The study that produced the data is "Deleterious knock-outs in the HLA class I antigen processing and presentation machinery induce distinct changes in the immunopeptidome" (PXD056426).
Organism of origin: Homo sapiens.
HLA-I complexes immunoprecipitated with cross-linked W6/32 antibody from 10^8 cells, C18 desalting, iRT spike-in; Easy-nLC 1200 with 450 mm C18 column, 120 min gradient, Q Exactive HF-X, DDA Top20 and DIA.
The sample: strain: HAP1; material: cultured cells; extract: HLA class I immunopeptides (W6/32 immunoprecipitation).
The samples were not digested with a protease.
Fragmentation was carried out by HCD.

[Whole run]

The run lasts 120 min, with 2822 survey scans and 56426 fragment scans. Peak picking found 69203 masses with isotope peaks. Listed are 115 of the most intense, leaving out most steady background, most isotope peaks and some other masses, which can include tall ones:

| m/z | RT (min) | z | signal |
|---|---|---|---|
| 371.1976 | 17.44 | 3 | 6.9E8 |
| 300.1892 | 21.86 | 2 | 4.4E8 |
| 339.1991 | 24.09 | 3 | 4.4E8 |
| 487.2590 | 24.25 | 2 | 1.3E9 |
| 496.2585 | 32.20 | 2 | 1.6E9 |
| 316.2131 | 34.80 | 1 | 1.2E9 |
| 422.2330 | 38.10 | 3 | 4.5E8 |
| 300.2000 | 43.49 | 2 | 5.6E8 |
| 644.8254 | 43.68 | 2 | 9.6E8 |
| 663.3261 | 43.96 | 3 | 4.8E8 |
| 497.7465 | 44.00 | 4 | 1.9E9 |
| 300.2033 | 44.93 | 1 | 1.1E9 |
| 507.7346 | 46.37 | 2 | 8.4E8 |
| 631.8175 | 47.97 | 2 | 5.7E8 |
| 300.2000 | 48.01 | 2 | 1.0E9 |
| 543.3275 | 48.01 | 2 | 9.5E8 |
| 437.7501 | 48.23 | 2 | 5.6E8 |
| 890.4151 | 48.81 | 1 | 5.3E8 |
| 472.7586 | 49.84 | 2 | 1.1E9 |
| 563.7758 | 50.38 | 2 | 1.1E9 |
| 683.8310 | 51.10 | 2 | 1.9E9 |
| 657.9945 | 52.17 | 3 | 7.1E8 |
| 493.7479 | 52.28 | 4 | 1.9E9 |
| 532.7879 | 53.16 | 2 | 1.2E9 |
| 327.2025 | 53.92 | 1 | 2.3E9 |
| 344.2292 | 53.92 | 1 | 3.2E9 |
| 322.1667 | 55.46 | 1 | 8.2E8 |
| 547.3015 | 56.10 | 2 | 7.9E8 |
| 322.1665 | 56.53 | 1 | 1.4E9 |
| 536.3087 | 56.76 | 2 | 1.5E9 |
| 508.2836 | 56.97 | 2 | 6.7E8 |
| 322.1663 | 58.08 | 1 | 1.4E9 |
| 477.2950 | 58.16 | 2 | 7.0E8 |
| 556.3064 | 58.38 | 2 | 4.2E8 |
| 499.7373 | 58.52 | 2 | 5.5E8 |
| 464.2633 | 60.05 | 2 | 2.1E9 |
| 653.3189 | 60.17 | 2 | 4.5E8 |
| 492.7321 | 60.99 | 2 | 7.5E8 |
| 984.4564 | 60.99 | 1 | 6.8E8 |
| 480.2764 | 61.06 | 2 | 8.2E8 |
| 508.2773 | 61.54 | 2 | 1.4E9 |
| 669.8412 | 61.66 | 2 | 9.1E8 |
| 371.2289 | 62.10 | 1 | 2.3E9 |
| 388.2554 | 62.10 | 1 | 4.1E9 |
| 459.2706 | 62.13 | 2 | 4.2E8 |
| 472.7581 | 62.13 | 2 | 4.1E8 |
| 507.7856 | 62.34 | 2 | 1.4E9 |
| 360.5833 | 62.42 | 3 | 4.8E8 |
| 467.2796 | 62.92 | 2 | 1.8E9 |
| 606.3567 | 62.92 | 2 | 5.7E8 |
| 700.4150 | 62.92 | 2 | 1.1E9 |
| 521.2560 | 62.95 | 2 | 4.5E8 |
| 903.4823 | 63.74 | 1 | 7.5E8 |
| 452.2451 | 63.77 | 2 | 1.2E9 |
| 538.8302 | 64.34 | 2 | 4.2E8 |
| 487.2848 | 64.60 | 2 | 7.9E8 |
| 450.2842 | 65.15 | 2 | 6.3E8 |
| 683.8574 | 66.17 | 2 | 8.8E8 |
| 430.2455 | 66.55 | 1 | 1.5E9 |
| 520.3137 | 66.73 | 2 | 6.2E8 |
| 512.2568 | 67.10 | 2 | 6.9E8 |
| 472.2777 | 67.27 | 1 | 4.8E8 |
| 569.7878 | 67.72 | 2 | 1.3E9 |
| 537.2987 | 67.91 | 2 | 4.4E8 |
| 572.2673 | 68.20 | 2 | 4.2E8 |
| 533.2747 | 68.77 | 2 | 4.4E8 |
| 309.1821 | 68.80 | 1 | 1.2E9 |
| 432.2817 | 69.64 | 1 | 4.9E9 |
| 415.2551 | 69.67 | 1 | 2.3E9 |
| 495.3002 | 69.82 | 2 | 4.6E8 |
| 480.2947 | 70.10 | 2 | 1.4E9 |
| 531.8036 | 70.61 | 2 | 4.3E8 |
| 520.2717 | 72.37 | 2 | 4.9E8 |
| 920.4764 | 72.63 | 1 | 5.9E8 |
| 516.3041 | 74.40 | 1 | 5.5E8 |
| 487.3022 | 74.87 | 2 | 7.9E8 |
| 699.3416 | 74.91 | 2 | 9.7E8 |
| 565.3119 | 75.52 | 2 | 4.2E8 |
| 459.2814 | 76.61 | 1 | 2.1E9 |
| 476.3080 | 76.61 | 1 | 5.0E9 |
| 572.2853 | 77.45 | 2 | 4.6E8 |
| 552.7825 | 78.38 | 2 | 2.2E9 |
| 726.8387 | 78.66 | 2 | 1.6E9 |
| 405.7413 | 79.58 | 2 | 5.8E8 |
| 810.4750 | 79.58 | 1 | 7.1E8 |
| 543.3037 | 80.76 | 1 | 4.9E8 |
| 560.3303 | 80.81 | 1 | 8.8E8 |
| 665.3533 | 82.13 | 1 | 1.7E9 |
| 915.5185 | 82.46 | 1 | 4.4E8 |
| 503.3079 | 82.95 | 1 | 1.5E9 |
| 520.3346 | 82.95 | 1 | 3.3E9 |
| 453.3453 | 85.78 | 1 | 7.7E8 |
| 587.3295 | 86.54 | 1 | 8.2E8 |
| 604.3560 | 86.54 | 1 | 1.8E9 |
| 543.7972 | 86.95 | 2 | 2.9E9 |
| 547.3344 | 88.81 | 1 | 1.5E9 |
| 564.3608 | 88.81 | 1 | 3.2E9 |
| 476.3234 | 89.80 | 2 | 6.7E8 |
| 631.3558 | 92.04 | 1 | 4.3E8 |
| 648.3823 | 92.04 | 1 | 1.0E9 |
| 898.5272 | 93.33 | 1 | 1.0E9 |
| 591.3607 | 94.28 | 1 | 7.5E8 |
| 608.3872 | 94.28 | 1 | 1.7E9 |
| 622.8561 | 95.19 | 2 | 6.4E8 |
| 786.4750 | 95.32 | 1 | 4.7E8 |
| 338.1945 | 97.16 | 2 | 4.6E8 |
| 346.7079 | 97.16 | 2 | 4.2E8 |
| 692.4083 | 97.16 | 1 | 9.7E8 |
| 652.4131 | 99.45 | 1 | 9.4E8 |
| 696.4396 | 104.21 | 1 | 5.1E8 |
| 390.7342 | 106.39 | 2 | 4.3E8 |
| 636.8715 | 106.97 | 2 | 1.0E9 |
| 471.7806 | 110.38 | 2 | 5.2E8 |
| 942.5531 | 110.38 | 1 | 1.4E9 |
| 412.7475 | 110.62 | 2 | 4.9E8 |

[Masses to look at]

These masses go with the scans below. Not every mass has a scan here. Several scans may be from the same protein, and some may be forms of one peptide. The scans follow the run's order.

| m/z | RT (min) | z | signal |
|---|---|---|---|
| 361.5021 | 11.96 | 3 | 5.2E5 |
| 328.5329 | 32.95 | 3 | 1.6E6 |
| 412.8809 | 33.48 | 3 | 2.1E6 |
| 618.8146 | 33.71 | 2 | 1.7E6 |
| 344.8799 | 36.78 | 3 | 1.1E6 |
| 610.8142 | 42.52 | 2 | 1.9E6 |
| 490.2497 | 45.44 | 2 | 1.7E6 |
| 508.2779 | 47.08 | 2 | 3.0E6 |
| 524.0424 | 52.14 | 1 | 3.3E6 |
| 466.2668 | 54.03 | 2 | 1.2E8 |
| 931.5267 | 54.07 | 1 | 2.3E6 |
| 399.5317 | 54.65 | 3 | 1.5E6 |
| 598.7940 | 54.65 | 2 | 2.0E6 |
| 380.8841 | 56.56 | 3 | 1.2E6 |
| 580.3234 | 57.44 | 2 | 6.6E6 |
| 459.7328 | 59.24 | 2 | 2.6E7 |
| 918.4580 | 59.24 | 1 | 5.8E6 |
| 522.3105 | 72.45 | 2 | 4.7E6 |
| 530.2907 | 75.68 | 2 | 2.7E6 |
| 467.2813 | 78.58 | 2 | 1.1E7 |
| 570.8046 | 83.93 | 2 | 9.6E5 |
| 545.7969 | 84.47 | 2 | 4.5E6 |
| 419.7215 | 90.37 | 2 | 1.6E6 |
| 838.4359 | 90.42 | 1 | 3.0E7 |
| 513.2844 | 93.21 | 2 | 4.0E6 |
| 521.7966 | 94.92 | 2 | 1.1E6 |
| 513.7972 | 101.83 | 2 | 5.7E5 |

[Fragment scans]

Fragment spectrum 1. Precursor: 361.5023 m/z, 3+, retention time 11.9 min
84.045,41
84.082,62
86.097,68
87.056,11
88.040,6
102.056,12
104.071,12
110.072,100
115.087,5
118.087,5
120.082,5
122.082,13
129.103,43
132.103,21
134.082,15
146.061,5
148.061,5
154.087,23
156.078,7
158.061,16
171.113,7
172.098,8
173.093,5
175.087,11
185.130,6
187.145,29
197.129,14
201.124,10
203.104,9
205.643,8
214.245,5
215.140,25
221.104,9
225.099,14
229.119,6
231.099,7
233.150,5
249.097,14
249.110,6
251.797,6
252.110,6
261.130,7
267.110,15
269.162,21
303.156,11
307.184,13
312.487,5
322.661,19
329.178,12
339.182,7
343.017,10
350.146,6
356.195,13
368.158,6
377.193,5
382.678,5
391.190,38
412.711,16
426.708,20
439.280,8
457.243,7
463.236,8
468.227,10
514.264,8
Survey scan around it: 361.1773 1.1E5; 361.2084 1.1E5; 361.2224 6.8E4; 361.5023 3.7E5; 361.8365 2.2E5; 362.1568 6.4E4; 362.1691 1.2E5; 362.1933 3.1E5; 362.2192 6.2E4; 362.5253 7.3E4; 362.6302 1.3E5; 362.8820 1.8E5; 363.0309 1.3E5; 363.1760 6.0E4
First choice: TEHNSGTSHL
Match probability: 0.99
Source protein: Tastin (TROAP, Q12815)
Peak annotations: 132.10: y1, 269.16: y2, 356.20: y3, 457.24: y4, 514.26: y5, 426.71: y8^2, 231.10: b2, 368.16: b3, 350.15: b3-18, 203.10: a2, 84.05: imm(E-18), 86.10: imm(L/I), 87.06: imm(N), 102.06: imm(E), 110.07: imm(H)

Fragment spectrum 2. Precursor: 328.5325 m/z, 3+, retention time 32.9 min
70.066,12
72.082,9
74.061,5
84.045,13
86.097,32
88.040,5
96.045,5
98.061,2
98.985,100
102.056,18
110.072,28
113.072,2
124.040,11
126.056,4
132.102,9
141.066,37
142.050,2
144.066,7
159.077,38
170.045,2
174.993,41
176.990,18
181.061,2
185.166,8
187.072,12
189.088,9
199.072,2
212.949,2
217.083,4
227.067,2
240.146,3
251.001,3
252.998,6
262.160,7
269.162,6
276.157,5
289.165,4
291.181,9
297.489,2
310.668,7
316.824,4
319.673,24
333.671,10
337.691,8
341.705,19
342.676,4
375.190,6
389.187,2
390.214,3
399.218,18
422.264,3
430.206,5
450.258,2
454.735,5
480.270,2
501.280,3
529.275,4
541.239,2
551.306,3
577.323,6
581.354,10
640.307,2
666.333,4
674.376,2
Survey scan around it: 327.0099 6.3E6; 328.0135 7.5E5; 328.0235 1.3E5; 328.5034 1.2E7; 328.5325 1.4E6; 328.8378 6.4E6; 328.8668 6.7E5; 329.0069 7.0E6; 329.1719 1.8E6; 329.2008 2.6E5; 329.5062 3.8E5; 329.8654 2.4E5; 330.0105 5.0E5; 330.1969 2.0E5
First choice: no confident match

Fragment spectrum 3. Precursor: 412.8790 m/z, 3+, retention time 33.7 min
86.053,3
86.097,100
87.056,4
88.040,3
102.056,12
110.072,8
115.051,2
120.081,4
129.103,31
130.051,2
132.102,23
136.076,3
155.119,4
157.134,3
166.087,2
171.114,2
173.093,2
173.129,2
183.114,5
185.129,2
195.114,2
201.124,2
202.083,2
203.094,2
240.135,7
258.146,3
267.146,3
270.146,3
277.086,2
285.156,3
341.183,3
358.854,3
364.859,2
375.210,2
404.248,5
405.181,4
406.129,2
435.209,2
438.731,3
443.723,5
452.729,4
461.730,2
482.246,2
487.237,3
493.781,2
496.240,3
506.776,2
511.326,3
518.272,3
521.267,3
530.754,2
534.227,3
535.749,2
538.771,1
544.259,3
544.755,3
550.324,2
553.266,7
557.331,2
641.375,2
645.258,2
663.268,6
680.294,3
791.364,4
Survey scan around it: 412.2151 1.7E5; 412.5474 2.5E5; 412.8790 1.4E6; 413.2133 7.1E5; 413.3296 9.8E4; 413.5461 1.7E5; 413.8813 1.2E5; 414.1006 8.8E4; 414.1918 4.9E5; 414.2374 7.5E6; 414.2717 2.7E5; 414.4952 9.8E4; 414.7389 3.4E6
First choice: KEM(ox)EEKISNL
Match probability: 0.99
Source protein: Ankycorbin (RAI14, Q9P0K7)
Peak annotations: 132.10: y1, 258.15: b2, 405.18: b3, 203.09: b3^2, 534.23: b4, 663.27: b5, 791.36: b6, 452.73: b7^2, 496.24: b8^2, 553.27: b9^2, 557.33: y5-17, 240.14: b2-18, 341.18: b3-64, 645.26: b5-18, 443.72: b7-18^2, 487.24: b8-18^2, 544.26: b9-18^2, 544.76: b9-17^2, 173.13: int(IS-28), 183.11: int(IS-18), 201.12: int(IS), 202.08: int(SN), 277.09: int(EM(ox)), 406.13: int(EM(ox)E), 86.10: imm(L/I), 87.06: imm(N), 102.06: imm(E)

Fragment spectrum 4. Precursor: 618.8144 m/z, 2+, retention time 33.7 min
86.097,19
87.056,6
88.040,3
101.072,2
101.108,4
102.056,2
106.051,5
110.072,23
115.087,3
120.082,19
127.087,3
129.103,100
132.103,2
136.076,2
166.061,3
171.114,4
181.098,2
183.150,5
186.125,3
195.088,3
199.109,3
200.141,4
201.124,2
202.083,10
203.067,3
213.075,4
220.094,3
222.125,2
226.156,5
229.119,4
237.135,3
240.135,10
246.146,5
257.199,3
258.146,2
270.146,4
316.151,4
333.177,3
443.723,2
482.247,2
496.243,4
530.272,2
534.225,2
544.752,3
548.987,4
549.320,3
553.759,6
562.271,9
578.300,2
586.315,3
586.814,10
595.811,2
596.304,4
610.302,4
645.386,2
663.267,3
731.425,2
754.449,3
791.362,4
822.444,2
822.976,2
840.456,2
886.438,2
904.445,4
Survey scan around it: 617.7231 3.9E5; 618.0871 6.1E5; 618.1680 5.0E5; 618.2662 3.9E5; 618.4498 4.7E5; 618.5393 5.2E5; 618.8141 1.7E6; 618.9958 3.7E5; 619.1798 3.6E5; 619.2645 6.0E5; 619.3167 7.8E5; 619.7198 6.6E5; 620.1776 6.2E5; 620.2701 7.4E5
The same neutral mass as scan 3, at another charge and at about the same time. Shared peaks include that scan's b2, b4, b5, b6, b8^2 and y1.
First choice: KEM(ox)EEKISNL
Match probability: 0.99
Source protein: Ankycorbin (RAI14, Q9P0K7)
Peak annotations: 132.10: y1, 246.15: y2, 333.18: y3, 258.15: b2, 534.23: b4, 663.27: b5, 791.36: b6, 904.45: b7, 496.24: b8^2, 229.12: y2-17, 316.15: y3-17, 240.14: b2-18, 886.44: b7-18, 443.72: b7-18^2, 544.75: b9-17^2, 101.11: a1, 586.81: precursor-64^2, 610.30: precursor-17^2, 86.10: imm(L/I), 87.06: imm(N), 102.06: imm(E)

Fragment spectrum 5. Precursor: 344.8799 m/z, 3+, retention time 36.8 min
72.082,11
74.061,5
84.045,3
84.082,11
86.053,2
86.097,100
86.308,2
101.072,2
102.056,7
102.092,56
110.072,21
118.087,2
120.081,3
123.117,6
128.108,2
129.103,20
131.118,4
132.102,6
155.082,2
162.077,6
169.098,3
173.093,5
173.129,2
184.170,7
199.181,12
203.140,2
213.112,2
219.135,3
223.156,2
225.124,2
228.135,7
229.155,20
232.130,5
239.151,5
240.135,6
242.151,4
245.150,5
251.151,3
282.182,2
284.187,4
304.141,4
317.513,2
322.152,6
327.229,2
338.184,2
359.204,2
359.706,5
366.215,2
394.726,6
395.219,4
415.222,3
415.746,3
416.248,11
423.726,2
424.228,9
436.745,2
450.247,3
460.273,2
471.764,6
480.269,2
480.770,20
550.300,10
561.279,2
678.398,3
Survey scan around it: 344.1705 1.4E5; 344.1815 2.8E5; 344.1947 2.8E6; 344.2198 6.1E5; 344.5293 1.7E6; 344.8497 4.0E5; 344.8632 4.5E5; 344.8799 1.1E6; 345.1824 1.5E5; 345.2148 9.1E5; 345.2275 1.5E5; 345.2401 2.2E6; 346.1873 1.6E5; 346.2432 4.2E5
First choice: LIQKPSHPL
Match probability: 0.98
Source protein: Probable E3 ubiquitin-protein ligase HECTD4 (HECTD4, Q9Y4D8)
Peak annotations: 132.10: y1, 229.16: y2, 366.22: y3, 550.30: y5, 678.40: y6, 460.27: y8^2, 394.73: y7-18^2, 395.22: y7-17^2, 282.18: b5-17^2, 199.18: a2, 304.14: int(PSH-18), 322.15: int(PSH), 450.25: int(KPSH), 84.05: imm(Q-17), 84.08: imm(K-17), 86.10: imm(L/I), 101.07: imm(Q), 110.07: imm(H)

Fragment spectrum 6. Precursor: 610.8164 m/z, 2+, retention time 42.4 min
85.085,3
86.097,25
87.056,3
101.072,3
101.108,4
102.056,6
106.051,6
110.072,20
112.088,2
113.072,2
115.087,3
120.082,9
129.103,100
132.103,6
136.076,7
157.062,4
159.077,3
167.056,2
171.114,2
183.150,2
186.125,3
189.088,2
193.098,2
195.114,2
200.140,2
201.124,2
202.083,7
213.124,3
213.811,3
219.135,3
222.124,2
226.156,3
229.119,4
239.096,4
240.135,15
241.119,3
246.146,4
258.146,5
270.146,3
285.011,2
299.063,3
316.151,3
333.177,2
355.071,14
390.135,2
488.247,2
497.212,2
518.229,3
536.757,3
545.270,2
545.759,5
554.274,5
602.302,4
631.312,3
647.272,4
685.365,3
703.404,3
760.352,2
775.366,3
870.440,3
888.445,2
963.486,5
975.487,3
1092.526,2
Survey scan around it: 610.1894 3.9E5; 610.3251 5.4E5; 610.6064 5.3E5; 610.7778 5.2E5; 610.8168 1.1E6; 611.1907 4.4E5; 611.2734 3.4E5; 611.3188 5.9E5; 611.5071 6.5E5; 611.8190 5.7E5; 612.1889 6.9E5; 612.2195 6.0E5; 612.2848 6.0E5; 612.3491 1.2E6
Against scan 4, this peptide measures about 16.00 Da lighter. Shared peaks include scan 4's b2, y1, y2 and y3. Moved by the same mass, divided by the ion's charge: that scan's b4 to 518.23, b5 to 647.27, b6 to 775.37, b7 to 888.45, b8^2 to 488.25.
First choice: KEMEEKISNL
Match probability: 0.99
Source protein: Ankycorbin (RAI14, Q9P0K7)
Peak annotations: 132.10: y1, 246.15: y2, 333.18: y3, 703.40: y6, 963.49: y8, 1092.53: y9, 258.15: b2, 518.23: b4, 647.27: b5, 775.37: b6, 888.45: b7, 975.49: b8, 488.25: b8^2, 545.27: b9^2, 229.12: y2-17, 316.15: y3-17, 240.14: b2-18, 241.12: b2-17, 870.44: b7-18, 536.76: b9-17^2, 101.11: a1, 602.30: precursor-17^2, 390.14: int(EME), 86.10: imm(L/I), 87.06: imm(N), 102.06: imm(E)

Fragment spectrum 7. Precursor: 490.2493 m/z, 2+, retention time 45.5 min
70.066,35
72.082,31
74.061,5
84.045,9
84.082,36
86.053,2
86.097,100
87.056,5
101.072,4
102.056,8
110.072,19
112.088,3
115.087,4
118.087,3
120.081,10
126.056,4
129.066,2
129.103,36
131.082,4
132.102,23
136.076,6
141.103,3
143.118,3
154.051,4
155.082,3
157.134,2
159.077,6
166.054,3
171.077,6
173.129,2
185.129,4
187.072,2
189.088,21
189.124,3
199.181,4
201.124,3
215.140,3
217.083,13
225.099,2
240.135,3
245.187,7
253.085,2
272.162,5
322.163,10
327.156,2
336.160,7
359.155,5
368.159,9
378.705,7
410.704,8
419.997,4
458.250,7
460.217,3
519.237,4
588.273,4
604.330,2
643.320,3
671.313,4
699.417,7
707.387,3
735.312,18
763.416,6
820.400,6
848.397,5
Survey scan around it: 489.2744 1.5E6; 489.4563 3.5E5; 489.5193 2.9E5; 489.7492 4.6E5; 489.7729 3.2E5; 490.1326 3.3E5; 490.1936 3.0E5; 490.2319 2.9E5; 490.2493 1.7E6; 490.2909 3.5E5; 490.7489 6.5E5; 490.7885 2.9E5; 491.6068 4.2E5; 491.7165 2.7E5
First choice: SESRAGM(ox)LL
Match probability: 0.99
Source protein: DENN domain-containing protein 4C (DENND4C, Q5VZ89)
Peak annotations: 132.10: y1, 245.19: y2, 763.42: y7, 217.08: b2, 460.22: b4, 588.27: b6, 735.31: b7, 368.16: b7^2, 848.40: b8, 699.42: y7-64, 671.31: b7-64, 359.16: b7-18^2, 189.09: a2, 820.40: a8, 458.25: precursor-64^2, 84.05: imm(E-18), 86.10: imm(L/I), 102.06: imm(E), 112.09: imm(R-17)

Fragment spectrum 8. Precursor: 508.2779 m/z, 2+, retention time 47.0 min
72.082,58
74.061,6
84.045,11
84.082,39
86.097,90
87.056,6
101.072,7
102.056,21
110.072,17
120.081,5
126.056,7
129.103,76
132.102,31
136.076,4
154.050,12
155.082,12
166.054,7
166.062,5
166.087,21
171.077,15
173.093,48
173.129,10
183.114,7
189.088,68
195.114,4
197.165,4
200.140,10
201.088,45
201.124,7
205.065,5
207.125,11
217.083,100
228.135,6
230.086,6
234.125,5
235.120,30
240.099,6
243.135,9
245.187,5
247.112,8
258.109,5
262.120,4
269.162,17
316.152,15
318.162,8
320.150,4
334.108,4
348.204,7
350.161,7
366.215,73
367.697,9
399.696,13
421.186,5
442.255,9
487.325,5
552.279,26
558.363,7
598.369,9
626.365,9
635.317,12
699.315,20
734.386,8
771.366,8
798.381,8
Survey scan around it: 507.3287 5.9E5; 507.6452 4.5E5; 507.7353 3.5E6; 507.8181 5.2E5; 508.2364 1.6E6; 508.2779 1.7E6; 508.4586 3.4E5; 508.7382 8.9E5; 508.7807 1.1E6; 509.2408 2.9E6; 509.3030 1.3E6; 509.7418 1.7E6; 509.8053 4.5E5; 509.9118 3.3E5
First choice: AEEQAKNLL
Match probability: 0.99
Source protein: Ribonucleases P/MRP protein subunit POP1 (POP1, Q99575)
Peak annotations: 132.10: y1, 245.19: y2, 487.33: y4, 558.36: y5, 201.09: b2, 771.37: b7, 173.09: a2, 84.05: imm(E-18), 84.08: imm(K-17), 86.10: imm(L/I), 87.06: imm(N), 101.07: imm(Q), 102.06: imm(E)
Looks chimeric with: SEVM(ox)GEPHL (2+), giving 217.08: b2, 269.16: y2, 316.15: b3, 366.22: y3, 552.28: y5, 699.32: y6, 798.38: y7

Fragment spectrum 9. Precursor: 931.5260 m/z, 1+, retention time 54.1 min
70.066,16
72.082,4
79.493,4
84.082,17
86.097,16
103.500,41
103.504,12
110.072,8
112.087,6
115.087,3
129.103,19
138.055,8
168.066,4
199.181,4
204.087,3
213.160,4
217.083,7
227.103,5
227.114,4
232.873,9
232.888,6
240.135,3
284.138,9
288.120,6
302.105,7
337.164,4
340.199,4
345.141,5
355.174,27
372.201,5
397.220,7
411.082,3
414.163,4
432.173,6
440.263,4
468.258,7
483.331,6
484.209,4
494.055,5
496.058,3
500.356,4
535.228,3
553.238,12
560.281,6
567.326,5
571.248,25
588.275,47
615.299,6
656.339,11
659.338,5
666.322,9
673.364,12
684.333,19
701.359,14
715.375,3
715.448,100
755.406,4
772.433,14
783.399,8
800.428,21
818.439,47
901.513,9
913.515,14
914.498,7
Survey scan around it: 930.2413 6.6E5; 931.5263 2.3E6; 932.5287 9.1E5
First choice: SEAGSRIVL
Match probability: 0.99
Source protein: ADP-dependent glucokinase (ADPGK, Q9BRR6)
Peak annotations: 500.36: y4, 715.45: y7, 217.08: b2, 288.12: b3, 345.14: b4, 432.17: b5, 588.28: b6, 701.36: b7, 800.43: b8, 213.16: y2-18, 483.33: y4-17, 414.16: b5-18, 571.25: b6-17, 684.33: b7-17, 783.40: b8-17, 560.28: a6, 673.36: a7, 772.43: a8, 913.52: precursor-18, 914.50: precursor-17, 372.20: int(AGSR), 72.08: imm(V), 86.10: imm(L/I), 112.09: imm(R-17)

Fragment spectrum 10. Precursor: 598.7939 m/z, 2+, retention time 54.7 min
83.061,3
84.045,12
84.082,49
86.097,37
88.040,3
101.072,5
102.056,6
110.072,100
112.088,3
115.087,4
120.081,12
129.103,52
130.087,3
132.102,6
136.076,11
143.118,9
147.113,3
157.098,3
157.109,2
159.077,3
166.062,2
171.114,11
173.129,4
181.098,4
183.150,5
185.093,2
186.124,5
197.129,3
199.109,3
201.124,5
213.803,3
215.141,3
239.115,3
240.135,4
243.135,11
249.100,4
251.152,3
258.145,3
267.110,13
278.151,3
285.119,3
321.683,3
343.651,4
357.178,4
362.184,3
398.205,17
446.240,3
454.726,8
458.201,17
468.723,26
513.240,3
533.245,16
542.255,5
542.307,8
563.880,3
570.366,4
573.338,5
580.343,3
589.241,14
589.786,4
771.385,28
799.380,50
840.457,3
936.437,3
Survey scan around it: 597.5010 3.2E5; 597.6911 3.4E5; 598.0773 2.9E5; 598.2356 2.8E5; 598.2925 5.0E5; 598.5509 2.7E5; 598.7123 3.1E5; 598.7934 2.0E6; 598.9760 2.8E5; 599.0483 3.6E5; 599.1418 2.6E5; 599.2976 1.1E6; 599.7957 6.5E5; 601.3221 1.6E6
First choice: REGDMPIHEL
Match probability: 0.99
Source protein: Mesoderm induction early response protein 1 (MIER1, Q8N108)
Peak annotations: 132.10: y1, 398.21: y3, 458.20: b4, 589.24: b5, 343.65: b6^2, 799.38: b7, 936.44: b8, 468.72: b8^2, 533.25: b9^2, 243.14: y2-18, 771.39: a7, 589.79: precursor-18^2, 239.12: int(HE-28), 249.10: int(HE-18), 251.15: int(IH), 267.11: int(HE), 84.05: imm(E-18), 86.10: imm(L/I), 88.04: imm(D), 102.06: imm(E), 110.07: imm(H), 112.09: imm(R-17)

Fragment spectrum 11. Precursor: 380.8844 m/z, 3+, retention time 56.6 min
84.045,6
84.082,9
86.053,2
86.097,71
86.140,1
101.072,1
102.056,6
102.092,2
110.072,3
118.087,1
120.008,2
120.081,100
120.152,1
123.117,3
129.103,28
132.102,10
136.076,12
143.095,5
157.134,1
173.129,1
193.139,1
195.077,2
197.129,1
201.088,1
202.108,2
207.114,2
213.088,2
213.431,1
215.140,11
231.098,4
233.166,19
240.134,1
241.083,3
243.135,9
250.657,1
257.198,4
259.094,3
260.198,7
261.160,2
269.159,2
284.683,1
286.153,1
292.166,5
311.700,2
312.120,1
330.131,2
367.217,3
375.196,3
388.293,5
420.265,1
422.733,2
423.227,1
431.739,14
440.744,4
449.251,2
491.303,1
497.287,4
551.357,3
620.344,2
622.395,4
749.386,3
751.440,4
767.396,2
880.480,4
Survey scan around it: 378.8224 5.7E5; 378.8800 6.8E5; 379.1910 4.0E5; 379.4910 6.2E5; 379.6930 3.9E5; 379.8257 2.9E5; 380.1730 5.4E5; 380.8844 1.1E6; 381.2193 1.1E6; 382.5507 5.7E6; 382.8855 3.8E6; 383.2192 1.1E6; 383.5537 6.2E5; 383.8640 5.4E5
First choice: FIEEAYKKL
Match probability: 0.99
Source protein: Centromere protein Q (CENPQ, Q7L2Z9)
Peak annotations: 132.10: y1, 260.20: y2, 388.29: y3, 551.36: y4, 622.40: y5, 311.70: y5^2, 751.44: y6, 880.48: y7, 440.74: y7^2, 497.29: y8^2, 261.16: b2, 367.22: y6-18^2, 431.74: y7-18^2, 233.17: a2, 201.09: int(EA), 215.14: int(IE-28), 231.10: int(EE-28), 241.08: int(EE-18), 243.14: int(IE), 257.20: int(KK), 259.09: int(EE), 292.17: int(YK), 312.12: int(EEA-18), 330.13: int(EEA), 420.27: int(YKK), 84.05: imm(E-18), 84.08: imm(K-17), 86.10: imm(L/I), 102.06: imm(E), 120.08: imm(F), 136.08: imm(Y)

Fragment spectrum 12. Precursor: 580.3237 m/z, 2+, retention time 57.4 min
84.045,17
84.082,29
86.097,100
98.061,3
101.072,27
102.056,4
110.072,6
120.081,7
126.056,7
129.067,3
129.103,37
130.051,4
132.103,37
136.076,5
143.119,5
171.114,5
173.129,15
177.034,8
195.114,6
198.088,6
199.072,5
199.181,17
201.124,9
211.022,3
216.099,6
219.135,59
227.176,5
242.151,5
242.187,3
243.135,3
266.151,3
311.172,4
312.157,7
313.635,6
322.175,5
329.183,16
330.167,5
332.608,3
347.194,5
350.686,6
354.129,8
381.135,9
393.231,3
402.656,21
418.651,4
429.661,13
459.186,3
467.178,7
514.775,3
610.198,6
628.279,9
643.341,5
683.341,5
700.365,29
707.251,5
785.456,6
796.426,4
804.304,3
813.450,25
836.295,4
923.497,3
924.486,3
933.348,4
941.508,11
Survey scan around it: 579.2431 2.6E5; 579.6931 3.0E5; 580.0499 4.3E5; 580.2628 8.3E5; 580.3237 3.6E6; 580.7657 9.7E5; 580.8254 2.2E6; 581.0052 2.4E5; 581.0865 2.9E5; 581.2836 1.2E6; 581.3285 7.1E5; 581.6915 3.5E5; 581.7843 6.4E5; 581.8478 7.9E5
First choice: KLSENAGIQSL
Match probability: 0.99
Source protein: Ankycorbin (RAI14, Q9P0K7)
Peak annotations: 132.10: y1, 219.14: y2, 347.19: y3, 242.19: b2, 643.34: b6, 322.18: b6^2, 700.37: b7, 350.69: b7^2, 813.45: b8, 941.51: b9, 514.78: b10^2, 201.12: y2-18, 329.18: y3-18, 330.17: y3-17, 683.34: b7-17, 796.43: b8-17, 923.50: b9-18, 924.49: b9-17, 785.46: a8, 129.07: int(AG), 143.12: int(GI-28), 171.11: int(GI), 198.09: int(QS-18), 216.10: int(QS), 242.15: int(IQ), 84.05: imm(E-18), 84.08: imm(K-17), 86.10: imm(L/I), 101.07: imm(Q), 102.06: imm(E)

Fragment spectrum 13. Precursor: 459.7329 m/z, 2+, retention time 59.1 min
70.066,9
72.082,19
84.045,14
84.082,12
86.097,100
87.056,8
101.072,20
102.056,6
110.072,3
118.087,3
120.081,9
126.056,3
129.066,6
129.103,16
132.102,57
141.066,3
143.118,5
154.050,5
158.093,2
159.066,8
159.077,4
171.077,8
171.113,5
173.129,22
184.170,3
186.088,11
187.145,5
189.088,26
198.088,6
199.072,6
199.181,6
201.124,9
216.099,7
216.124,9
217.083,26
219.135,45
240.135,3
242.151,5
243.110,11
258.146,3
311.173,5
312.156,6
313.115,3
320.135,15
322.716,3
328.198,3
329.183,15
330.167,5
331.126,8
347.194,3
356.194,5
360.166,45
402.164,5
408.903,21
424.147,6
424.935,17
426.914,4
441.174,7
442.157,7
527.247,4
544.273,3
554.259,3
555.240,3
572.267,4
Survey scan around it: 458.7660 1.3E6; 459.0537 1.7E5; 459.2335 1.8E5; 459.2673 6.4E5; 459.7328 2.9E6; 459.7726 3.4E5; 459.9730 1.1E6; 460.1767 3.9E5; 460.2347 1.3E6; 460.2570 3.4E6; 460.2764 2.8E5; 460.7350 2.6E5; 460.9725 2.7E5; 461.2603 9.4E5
Compared with scan 12, the neutral mass is about 241.18 Da lighter. Shared peaks include scan 12's y1, y2 and y3. Moved by the same mass: scan 12's b6 to 402.16 (b4 here), b8 to 572.27 (b6 here).
First choice: SENAGIQSL
Match probability: 0.95
Source protein: Ankycorbin (RAI14, Q9P0K7)
Peak annotations: 132.10: y1, 219.14: y2, 347.19: y3, 217.08: b2, 331.13: b3, 402.16: b4, 572.27: b6, 201.12: y2-18, 329.18: y3-18, 330.17: y3-17, 199.07: b2-18, 313.12: b3-18, 441.17: b5-18, 442.16: b5-17, 554.26: b6-18, 555.24: b6-17, 189.09: a2, 544.27: a6, 129.07: int(AG), 143.12: int(GI-28), 158.09: int(NA-28), 171.11: int(GI), 186.09: int(NA), 198.09: int(QS-18), 216.10: int(QS), 242.15: int(IQ), 243.11: int(NAG), 356.19: int(NAGI), 84.05: imm(E-18), 86.10: imm(L/I), 87.06: imm(N), 101.07: imm(Q), 102.06: imm(E)

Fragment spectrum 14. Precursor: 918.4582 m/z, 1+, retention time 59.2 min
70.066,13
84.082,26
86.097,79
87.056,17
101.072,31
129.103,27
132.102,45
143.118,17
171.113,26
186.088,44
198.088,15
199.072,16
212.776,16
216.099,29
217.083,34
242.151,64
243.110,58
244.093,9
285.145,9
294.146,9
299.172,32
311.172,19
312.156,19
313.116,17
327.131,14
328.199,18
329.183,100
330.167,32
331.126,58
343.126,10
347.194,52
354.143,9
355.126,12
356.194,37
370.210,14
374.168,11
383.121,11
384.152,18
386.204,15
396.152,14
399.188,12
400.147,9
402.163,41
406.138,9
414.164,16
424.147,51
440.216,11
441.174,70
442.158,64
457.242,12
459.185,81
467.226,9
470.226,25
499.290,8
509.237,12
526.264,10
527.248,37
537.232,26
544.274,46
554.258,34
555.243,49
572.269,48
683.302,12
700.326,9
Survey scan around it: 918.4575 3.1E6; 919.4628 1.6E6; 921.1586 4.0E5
The same neutral mass as scan 13, in a different charge state and at about the same time. Shared peaks include that scan's b2, b3, b4, b6, y1 and y3.
First choice: SENAGIQSL
Match probability: 0.98
Source protein: Ankycorbin (RAI14, Q9P0K7)
Peak annotations: 132.10: y1, 347.19: y3, 217.08: b2, 331.13: b3, 402.16: b4, 459.19: b5, 572.27: b6, 700.33: b7, 329.18: y3-18, 499.29: y5-18, 384.15: b4-18, 441.17: b5-18, 442.16: b5-17, 554.26: b6-18, 555.24: b6-17, 683.30: b7-17, 374.17: a4, 544.27: a6, 242.15: int(AGI), 243.11: int(NAG), 299.17: int(GIQ), 356.19: int(NAGI), 370.21: int(AGIQ), 386.20: int(GIQS), 86.10: imm(L/I), 87.06: imm(N), 101.07: imm(Q)

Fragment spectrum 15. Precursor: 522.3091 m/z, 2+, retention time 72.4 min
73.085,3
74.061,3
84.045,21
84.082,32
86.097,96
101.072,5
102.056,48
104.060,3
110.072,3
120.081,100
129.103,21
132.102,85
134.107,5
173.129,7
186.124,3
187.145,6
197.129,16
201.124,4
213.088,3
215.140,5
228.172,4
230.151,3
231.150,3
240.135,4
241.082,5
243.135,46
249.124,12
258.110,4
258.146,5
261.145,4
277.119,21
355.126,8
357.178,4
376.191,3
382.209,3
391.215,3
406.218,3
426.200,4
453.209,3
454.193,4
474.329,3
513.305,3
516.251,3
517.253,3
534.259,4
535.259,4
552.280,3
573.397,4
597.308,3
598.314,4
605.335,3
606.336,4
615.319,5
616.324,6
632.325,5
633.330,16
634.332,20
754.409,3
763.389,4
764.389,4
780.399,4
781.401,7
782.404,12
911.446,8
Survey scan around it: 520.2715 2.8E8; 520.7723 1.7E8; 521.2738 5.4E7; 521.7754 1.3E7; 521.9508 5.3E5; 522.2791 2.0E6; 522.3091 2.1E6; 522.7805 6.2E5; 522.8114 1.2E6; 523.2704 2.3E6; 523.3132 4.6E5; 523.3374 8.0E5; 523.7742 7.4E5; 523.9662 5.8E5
First choice: QENVVKTLL
Match probability: 0.98
Source protein: G1/S-specific cyclin-E1 (CCNE1, P24864)
Peak annotations: 132.10: y1, 474.33: y4, 573.40: y5, 258.11: b2, 241.08: b2-17, 355.13: b3-17, 453.21: b4-18, 454.19: b4-17, 552.28: b5-18, 782.40: b7-17, 391.22: b7-18^2, 101.07: a1, 513.31: precursor-18^2, 74.06: imm(T), 84.05: imm(E-18), 84.08: imm(K-17), 86.10: imm(L/I), 102.06: imm(E)

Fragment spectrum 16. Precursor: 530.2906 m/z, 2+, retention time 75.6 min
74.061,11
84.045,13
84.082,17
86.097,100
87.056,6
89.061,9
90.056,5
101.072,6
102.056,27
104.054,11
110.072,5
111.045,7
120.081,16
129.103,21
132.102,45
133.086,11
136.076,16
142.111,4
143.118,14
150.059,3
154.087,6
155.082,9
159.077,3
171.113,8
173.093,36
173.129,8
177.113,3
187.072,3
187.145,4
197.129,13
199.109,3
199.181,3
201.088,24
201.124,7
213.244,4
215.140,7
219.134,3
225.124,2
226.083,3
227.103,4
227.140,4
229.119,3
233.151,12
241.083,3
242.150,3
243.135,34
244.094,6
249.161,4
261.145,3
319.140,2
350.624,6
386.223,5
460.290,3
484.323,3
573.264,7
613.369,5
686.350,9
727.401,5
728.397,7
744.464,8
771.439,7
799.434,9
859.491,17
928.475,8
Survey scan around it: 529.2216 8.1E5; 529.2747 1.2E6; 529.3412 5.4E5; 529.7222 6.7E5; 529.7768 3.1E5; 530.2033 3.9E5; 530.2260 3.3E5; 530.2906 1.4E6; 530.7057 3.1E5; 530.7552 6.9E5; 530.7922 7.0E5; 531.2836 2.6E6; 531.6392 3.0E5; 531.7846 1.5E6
First choice: AEDTRLIEL
Match probability: 0.99
Source protein: DENN domain-containing protein 4C (DENND4C, Q5VZ89)
Peak annotations: 132.10: y1, 261.15: y2, 744.46: y6, 859.49: y7, 201.09: b2, 573.26: b5, 686.35: b6, 799.43: b7, 928.48: b8, 243.14: y2-18, 173.09: a2, 771.44: a7, 484.32: int(TRLI), 74.06: imm(T), 84.05: imm(E-18), 86.10: imm(L/I), 102.06: imm(E)

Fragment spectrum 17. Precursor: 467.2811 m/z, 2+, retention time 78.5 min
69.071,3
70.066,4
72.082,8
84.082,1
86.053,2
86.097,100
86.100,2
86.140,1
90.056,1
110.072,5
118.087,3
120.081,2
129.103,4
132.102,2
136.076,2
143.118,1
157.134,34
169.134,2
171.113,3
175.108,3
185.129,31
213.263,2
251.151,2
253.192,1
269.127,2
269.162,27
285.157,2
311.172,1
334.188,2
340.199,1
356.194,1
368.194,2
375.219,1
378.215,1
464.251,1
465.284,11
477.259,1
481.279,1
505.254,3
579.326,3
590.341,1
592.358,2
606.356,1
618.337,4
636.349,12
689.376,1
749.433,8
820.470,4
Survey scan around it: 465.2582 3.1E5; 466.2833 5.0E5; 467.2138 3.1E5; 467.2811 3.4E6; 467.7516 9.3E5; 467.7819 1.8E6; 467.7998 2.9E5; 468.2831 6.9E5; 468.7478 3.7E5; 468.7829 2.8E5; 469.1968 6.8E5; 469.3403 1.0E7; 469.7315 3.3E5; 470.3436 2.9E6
First choice: IAIGNPVHL
Match probability: 0.99
Source protein: Zinc finger homeobox protein 4 (ZFHX4, Q86UP3)
Peak annotations: 132.10: y1, 269.16: y2, 465.28: y4, 579.33: y5, 636.35: y6, 749.43: y7, 375.22: y7^2, 820.47: y8, 185.13: b2, 251.15: y2-18, 157.13: a2, 143.12: int(IG-28), 171.11: int(IG), 269.13: int(GNP), 285.16: int(IGN), 311.17: int(NPV), 334.19: int(PVH), 356.19: int(AIGN), 368.19: int(GNPV), 70.07: imm(P), 72.08: imm(V), 86.10: imm(L/I), 110.07: imm(H)

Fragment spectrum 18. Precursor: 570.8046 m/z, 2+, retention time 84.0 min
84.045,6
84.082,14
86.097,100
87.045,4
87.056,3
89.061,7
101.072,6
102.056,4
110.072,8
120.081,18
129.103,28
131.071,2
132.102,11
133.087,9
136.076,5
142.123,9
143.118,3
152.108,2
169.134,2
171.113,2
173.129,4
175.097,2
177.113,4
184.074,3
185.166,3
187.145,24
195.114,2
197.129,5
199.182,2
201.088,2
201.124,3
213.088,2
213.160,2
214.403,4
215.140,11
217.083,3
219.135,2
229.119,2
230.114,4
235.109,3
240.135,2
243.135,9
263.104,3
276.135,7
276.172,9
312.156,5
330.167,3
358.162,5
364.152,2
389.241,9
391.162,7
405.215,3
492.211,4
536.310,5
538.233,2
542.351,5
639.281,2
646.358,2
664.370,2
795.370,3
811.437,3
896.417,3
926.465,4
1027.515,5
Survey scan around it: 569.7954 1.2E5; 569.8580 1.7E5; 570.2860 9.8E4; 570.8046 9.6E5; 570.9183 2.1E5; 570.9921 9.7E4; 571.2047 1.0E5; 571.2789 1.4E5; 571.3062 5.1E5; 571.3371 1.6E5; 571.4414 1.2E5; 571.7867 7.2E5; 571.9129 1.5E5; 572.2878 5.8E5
First choice: ITDFQFKEL
Match probability: 0.99
Source protein: MOB kinase activator 2 (MOB2, Q70IA6)
Peak annotations: 132.10: y1, 389.24: y3, 536.31: y4, 664.37: y5, 811.44: y6, 926.47: y7, 1027.52: y8, 215.14: b2, 330.17: b3, 243.14: y2-18, 646.36: y5-18, 197.13: b2-18, 312.16: b3-18, 187.15: a2, 217.08: int(TD), 235.11: int(DF-28), 263.10: int(DF), 276.14: int(FQ), 276.17: int(FK), 364.15: int(TDF), 391.16: int(DFQ), 405.22: int(FKE), 492.21: int(TDFQ), 538.23: int(DFQF), 84.05: imm(E-18), 84.08: imm(K-17), 86.10: imm(L/I), 101.07: imm(Q), 102.06: imm(E), 120.08: imm(F)

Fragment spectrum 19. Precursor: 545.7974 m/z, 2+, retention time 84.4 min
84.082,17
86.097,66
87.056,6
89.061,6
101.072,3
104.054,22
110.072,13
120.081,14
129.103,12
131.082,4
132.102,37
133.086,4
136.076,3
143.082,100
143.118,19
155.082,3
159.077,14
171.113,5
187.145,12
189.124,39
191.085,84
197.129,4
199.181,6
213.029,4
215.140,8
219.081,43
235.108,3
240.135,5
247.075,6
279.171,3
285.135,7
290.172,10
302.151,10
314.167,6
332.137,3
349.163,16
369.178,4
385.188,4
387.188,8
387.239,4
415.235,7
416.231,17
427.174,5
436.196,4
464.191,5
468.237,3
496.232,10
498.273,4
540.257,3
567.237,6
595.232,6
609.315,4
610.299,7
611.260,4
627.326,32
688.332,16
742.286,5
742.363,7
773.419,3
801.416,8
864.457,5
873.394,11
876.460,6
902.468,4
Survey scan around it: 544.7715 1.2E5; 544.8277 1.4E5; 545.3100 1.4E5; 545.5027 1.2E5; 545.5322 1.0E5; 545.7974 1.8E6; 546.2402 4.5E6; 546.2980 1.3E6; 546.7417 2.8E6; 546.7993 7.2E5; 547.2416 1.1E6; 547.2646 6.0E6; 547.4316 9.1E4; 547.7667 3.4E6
First choice: KEEPGFLTGL
Match probability: 0.99
Source protein: Probable E3 ubiquitin-protein ligase HECTD4 (HECTD4, Q9Y4D8)
Peak annotations: 132.10: y1, 189.12: y2, 290.17: y3, 387.19: b3, 688.33: b6, 801.42: b7, 902.47: b8, 171.11: y2-18, 240.14: b2-18, 369.18: b3-18, 773.42: a7, 302.15: int(PGF), 415.24: int(PGFL), 84.08: imm(K-17), 86.10: imm(L/I), 120.08: imm(F)

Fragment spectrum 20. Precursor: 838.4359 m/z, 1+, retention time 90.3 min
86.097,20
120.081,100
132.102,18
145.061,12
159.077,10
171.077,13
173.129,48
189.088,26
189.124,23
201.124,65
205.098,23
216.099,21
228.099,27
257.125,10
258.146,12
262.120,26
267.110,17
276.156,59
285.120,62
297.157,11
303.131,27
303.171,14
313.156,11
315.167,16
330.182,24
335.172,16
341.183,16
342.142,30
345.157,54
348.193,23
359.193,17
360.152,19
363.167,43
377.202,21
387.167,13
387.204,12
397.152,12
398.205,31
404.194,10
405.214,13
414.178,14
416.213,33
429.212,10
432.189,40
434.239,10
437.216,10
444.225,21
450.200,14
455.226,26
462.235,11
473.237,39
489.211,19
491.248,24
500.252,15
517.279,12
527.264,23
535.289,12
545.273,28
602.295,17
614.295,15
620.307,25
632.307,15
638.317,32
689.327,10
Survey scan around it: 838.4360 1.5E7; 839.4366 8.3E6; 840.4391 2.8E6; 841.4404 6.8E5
First choice: SLFGGTSGL
Match probability: 0.99
Source protein: Probable E3 ubiquitin-protein ligase HECTD4 (HECTD4, Q9Y4D8)
Peak annotations: 132.10: y1, 189.12: y2, 276.16: y3, 377.20: y4, 491.25: y6, 638.32: y7, 201.12: b2, 348.19: b3, 405.21: b4, 462.24: b5, 258.15: y3-18, 359.19: y4-18, 416.21: y5-18, 473.24: y6-18, 620.31: y7-18, 387.20: b4-18, 444.23: b5-18, 545.27: b6-18, 632.31: b7-18, 689.33: b8-18, 173.13: a2, 434.24: a5, 145.06: int(SG), 159.08: int(GT), 171.08: int(TS-18), 189.09: int(TS), 205.10: int(FG), 216.10: int(GGT), 262.12: int(FGG), 303.13: int(GGTS), 363.17: int(FGGT), 86.10: imm(L/I), 120.08: imm(F)

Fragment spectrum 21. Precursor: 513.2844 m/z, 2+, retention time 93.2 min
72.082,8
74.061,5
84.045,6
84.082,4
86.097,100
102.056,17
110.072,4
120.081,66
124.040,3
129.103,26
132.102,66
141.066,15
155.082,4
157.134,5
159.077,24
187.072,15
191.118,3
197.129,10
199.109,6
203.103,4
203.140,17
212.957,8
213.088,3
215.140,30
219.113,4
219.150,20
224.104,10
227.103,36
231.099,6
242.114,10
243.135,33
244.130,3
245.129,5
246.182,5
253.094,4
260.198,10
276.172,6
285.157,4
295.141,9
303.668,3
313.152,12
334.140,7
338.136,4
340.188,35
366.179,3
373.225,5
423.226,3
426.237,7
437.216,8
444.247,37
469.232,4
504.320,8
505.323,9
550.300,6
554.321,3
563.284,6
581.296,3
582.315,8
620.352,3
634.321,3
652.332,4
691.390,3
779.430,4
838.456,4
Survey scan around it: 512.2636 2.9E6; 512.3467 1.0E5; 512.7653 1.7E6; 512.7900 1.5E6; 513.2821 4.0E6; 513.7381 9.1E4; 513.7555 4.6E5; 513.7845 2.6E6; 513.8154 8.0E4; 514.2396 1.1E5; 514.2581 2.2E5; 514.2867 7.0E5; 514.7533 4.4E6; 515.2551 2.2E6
First choice: LEPELPGSAL
Match probability: 0.99
Source protein: ADP-dependent glucokinase (ADPGK, Q9BRR6)
Peak annotations: 132.10: y1, 203.14: y2, 444.25: y5, 243.14: b2, 340.19: b3, 469.23: b4, 582.32: b5, 426.24: y5-18, 215.14: a2, 554.32: a5, 141.07: int(SA-18), 155.08: int(PG), 159.08: int(SA), 199.11: int(EP-28), 224.10: int(PGS-18), 227.10: int(EP), 242.11: int(PGS), 313.15: int(PGSA), 581.30: int(PELPGS), 84.05: imm(E-18), 86.10: imm(L/I), 102.06: imm(E)

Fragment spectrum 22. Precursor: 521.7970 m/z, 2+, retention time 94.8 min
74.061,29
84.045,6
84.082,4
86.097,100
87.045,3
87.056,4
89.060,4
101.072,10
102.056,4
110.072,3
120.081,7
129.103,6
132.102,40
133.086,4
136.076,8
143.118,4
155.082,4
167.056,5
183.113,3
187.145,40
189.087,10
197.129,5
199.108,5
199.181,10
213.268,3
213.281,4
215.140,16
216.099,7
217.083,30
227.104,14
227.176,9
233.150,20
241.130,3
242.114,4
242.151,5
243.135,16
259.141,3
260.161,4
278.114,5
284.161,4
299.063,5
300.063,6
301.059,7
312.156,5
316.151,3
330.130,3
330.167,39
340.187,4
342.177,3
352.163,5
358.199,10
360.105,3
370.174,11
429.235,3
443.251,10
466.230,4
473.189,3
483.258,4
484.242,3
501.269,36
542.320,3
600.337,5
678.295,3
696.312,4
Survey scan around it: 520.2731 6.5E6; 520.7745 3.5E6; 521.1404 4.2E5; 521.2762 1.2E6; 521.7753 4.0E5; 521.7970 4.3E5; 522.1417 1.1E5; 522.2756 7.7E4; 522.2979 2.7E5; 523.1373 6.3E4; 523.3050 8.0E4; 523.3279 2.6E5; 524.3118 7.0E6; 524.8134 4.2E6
First choice: SELLVPGSQL
Match probability: 0.99
Source protein: Ribonucleases P/MRP protein subunit POP1 (POP1, Q99575)
Peak annotations: 132.10: y1, 260.16: y2, 501.27: y5, 600.34: y6, 217.08: b2, 330.17: b3, 443.25: b4, 542.32: b5, 242.15: y2-18, 243.14: y2-17, 483.26: y5-18, 484.24: y5-17, 312.16: b3-18, 189.09: a2, 155.08: int(PG), 197.13: int(VP), 199.18: int(LL-28), 216.10: int(SQ), 227.18: int(LL), 242.11: int(PGS), 370.17: int(PGSQ), 84.05: imm(E-18), 86.10: imm(L/I), 101.07: imm(Q), 102.06: imm(E)

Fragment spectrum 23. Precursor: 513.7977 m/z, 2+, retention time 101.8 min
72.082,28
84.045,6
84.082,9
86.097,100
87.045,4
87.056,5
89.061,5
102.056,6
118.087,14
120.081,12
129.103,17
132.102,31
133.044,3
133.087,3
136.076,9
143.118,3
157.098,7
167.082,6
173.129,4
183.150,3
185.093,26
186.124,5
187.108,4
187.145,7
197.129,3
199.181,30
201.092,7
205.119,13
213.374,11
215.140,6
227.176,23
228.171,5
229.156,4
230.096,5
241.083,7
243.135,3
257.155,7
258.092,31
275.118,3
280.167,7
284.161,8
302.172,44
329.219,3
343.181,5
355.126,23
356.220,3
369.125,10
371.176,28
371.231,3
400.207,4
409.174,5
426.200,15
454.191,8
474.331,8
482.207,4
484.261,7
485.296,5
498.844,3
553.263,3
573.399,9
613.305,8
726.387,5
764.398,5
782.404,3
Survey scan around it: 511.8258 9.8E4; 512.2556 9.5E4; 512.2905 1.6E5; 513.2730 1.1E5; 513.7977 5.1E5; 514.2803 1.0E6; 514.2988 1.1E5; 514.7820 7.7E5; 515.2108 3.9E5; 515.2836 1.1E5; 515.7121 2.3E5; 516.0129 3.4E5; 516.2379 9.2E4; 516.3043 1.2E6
Against scan 15, this peptide measures about 17.02 Da lighter. The peaks in common include that scan's y1, y4 and y5. Shifted by that mass: that scan's b2 to 241.08.
First choice: (pyro)-QENVVKTLL
Match probability: 0.99
Source protein: G1/S-specific cyclin-E1 (CCNE1, P24864)
Peak annotations: 132.10: y1, 474.33: y4, 573.40: y5, 241.08: b2, 355.13: b3, 454.19: b4, 553.26: b5, 782.40: b7, 227.18: y2-18, 229.16: y4-17^2, 764.40: b7-18, 84.05: a1, 426.20: a4, 329.22: int(VKT), 72.08: imm(V), 84.08: imm(K-17), 86.10: imm(L/I), 87.06: imm(N), 102.06: imm(E)

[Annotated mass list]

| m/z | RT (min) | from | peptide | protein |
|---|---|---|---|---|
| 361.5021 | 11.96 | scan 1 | TEHNSGTSHL | TROAP |
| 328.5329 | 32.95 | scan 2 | no label | - |
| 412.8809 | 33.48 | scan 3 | KEM(ox)EEKISNL | RAI14 |
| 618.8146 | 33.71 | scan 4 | KEM(ox)EEKISNL | RAI14 |
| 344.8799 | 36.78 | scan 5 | LIQKPSHPL | HECTD4 |
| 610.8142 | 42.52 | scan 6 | KEMEEKISNL | RAI14 |
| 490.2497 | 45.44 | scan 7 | SESRAGM(ox)LL | DENND4C |
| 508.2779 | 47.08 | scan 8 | AEEQAKNLL | POP1 |
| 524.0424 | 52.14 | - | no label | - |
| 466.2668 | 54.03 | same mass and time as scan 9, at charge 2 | SEAGSRIVL | ADPGK |
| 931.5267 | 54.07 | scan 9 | SEAGSRIVL | ADPGK |
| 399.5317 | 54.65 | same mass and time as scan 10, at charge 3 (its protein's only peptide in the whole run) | REGDMPIHEL | MIER1 (rests on one peptide) |
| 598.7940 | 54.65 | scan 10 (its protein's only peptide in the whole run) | REGDMPIHEL | MIER1 (rests on one peptide) |
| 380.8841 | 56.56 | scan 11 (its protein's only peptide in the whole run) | FIEEAYKKL | CENPQ (rests on one peptide) |
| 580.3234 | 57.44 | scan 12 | KLSENAGIQSL | RAI14 |
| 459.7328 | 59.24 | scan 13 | SENAGIQSL | RAI14 |
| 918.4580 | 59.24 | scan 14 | SENAGIQSL | RAI14 |
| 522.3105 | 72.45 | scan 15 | QENVVKTLL | CCNE1 |
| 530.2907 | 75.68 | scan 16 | AEDTRLIEL | DENND4C |
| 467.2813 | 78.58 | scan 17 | IAIGNPVHL | ZFHX4 |
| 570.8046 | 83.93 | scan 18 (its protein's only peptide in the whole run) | ITDFQFKEL | MOB2 (rests on one peptide) |
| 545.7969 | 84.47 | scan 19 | KEEPGFLTGL | HECTD4 |
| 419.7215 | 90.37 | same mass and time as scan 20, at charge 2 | SLFGGTSGL | HECTD4 |
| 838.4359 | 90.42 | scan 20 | SLFGGTSGL | HECTD4 |
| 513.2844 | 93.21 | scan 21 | LEPELPGSAL | ADPGK |
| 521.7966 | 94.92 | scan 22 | SELLVPGSQL | POP1 |
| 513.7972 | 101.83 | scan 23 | (pyro)-QENVVKTLL | CCNE1 |

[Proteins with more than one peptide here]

- Scans 3, 4, 6, 12, 13 and 14: 3 peptides of Ankycorbin (RAI14, Q9P0K7). These scans cover residues 226-236 and 745-754 of its 980 residues.
- Scans 5, 19 and 20: 3 peptides of Probable E3 ubiquitin-protein ligase HECTD4 (HECTD4, Q9Y4D8). These scans cover residues 156-164, 616-625 and 1034-1042 of its 3996 residues.
- Scans 7 and 16: 2 peptides of DENN domain-containing protein 4C (DENND4C, Q5VZ89). These scans cover residues 669-677 and 1049-1057 of its 1909 residues.
- Scans 8 and 22: 2 peptides of Ribonucleases P/MRP protein subunit POP1 (POP1, Q99575). These scans cover residues 577-586 and 673-681 of its 1024 residues.
- Scans 9 and 21: 2 peptides of ADP-dependent glucokinase (ADPGK, Q9BRR6). These scans cover residues 23-32 and 438-446 of its 497 residues.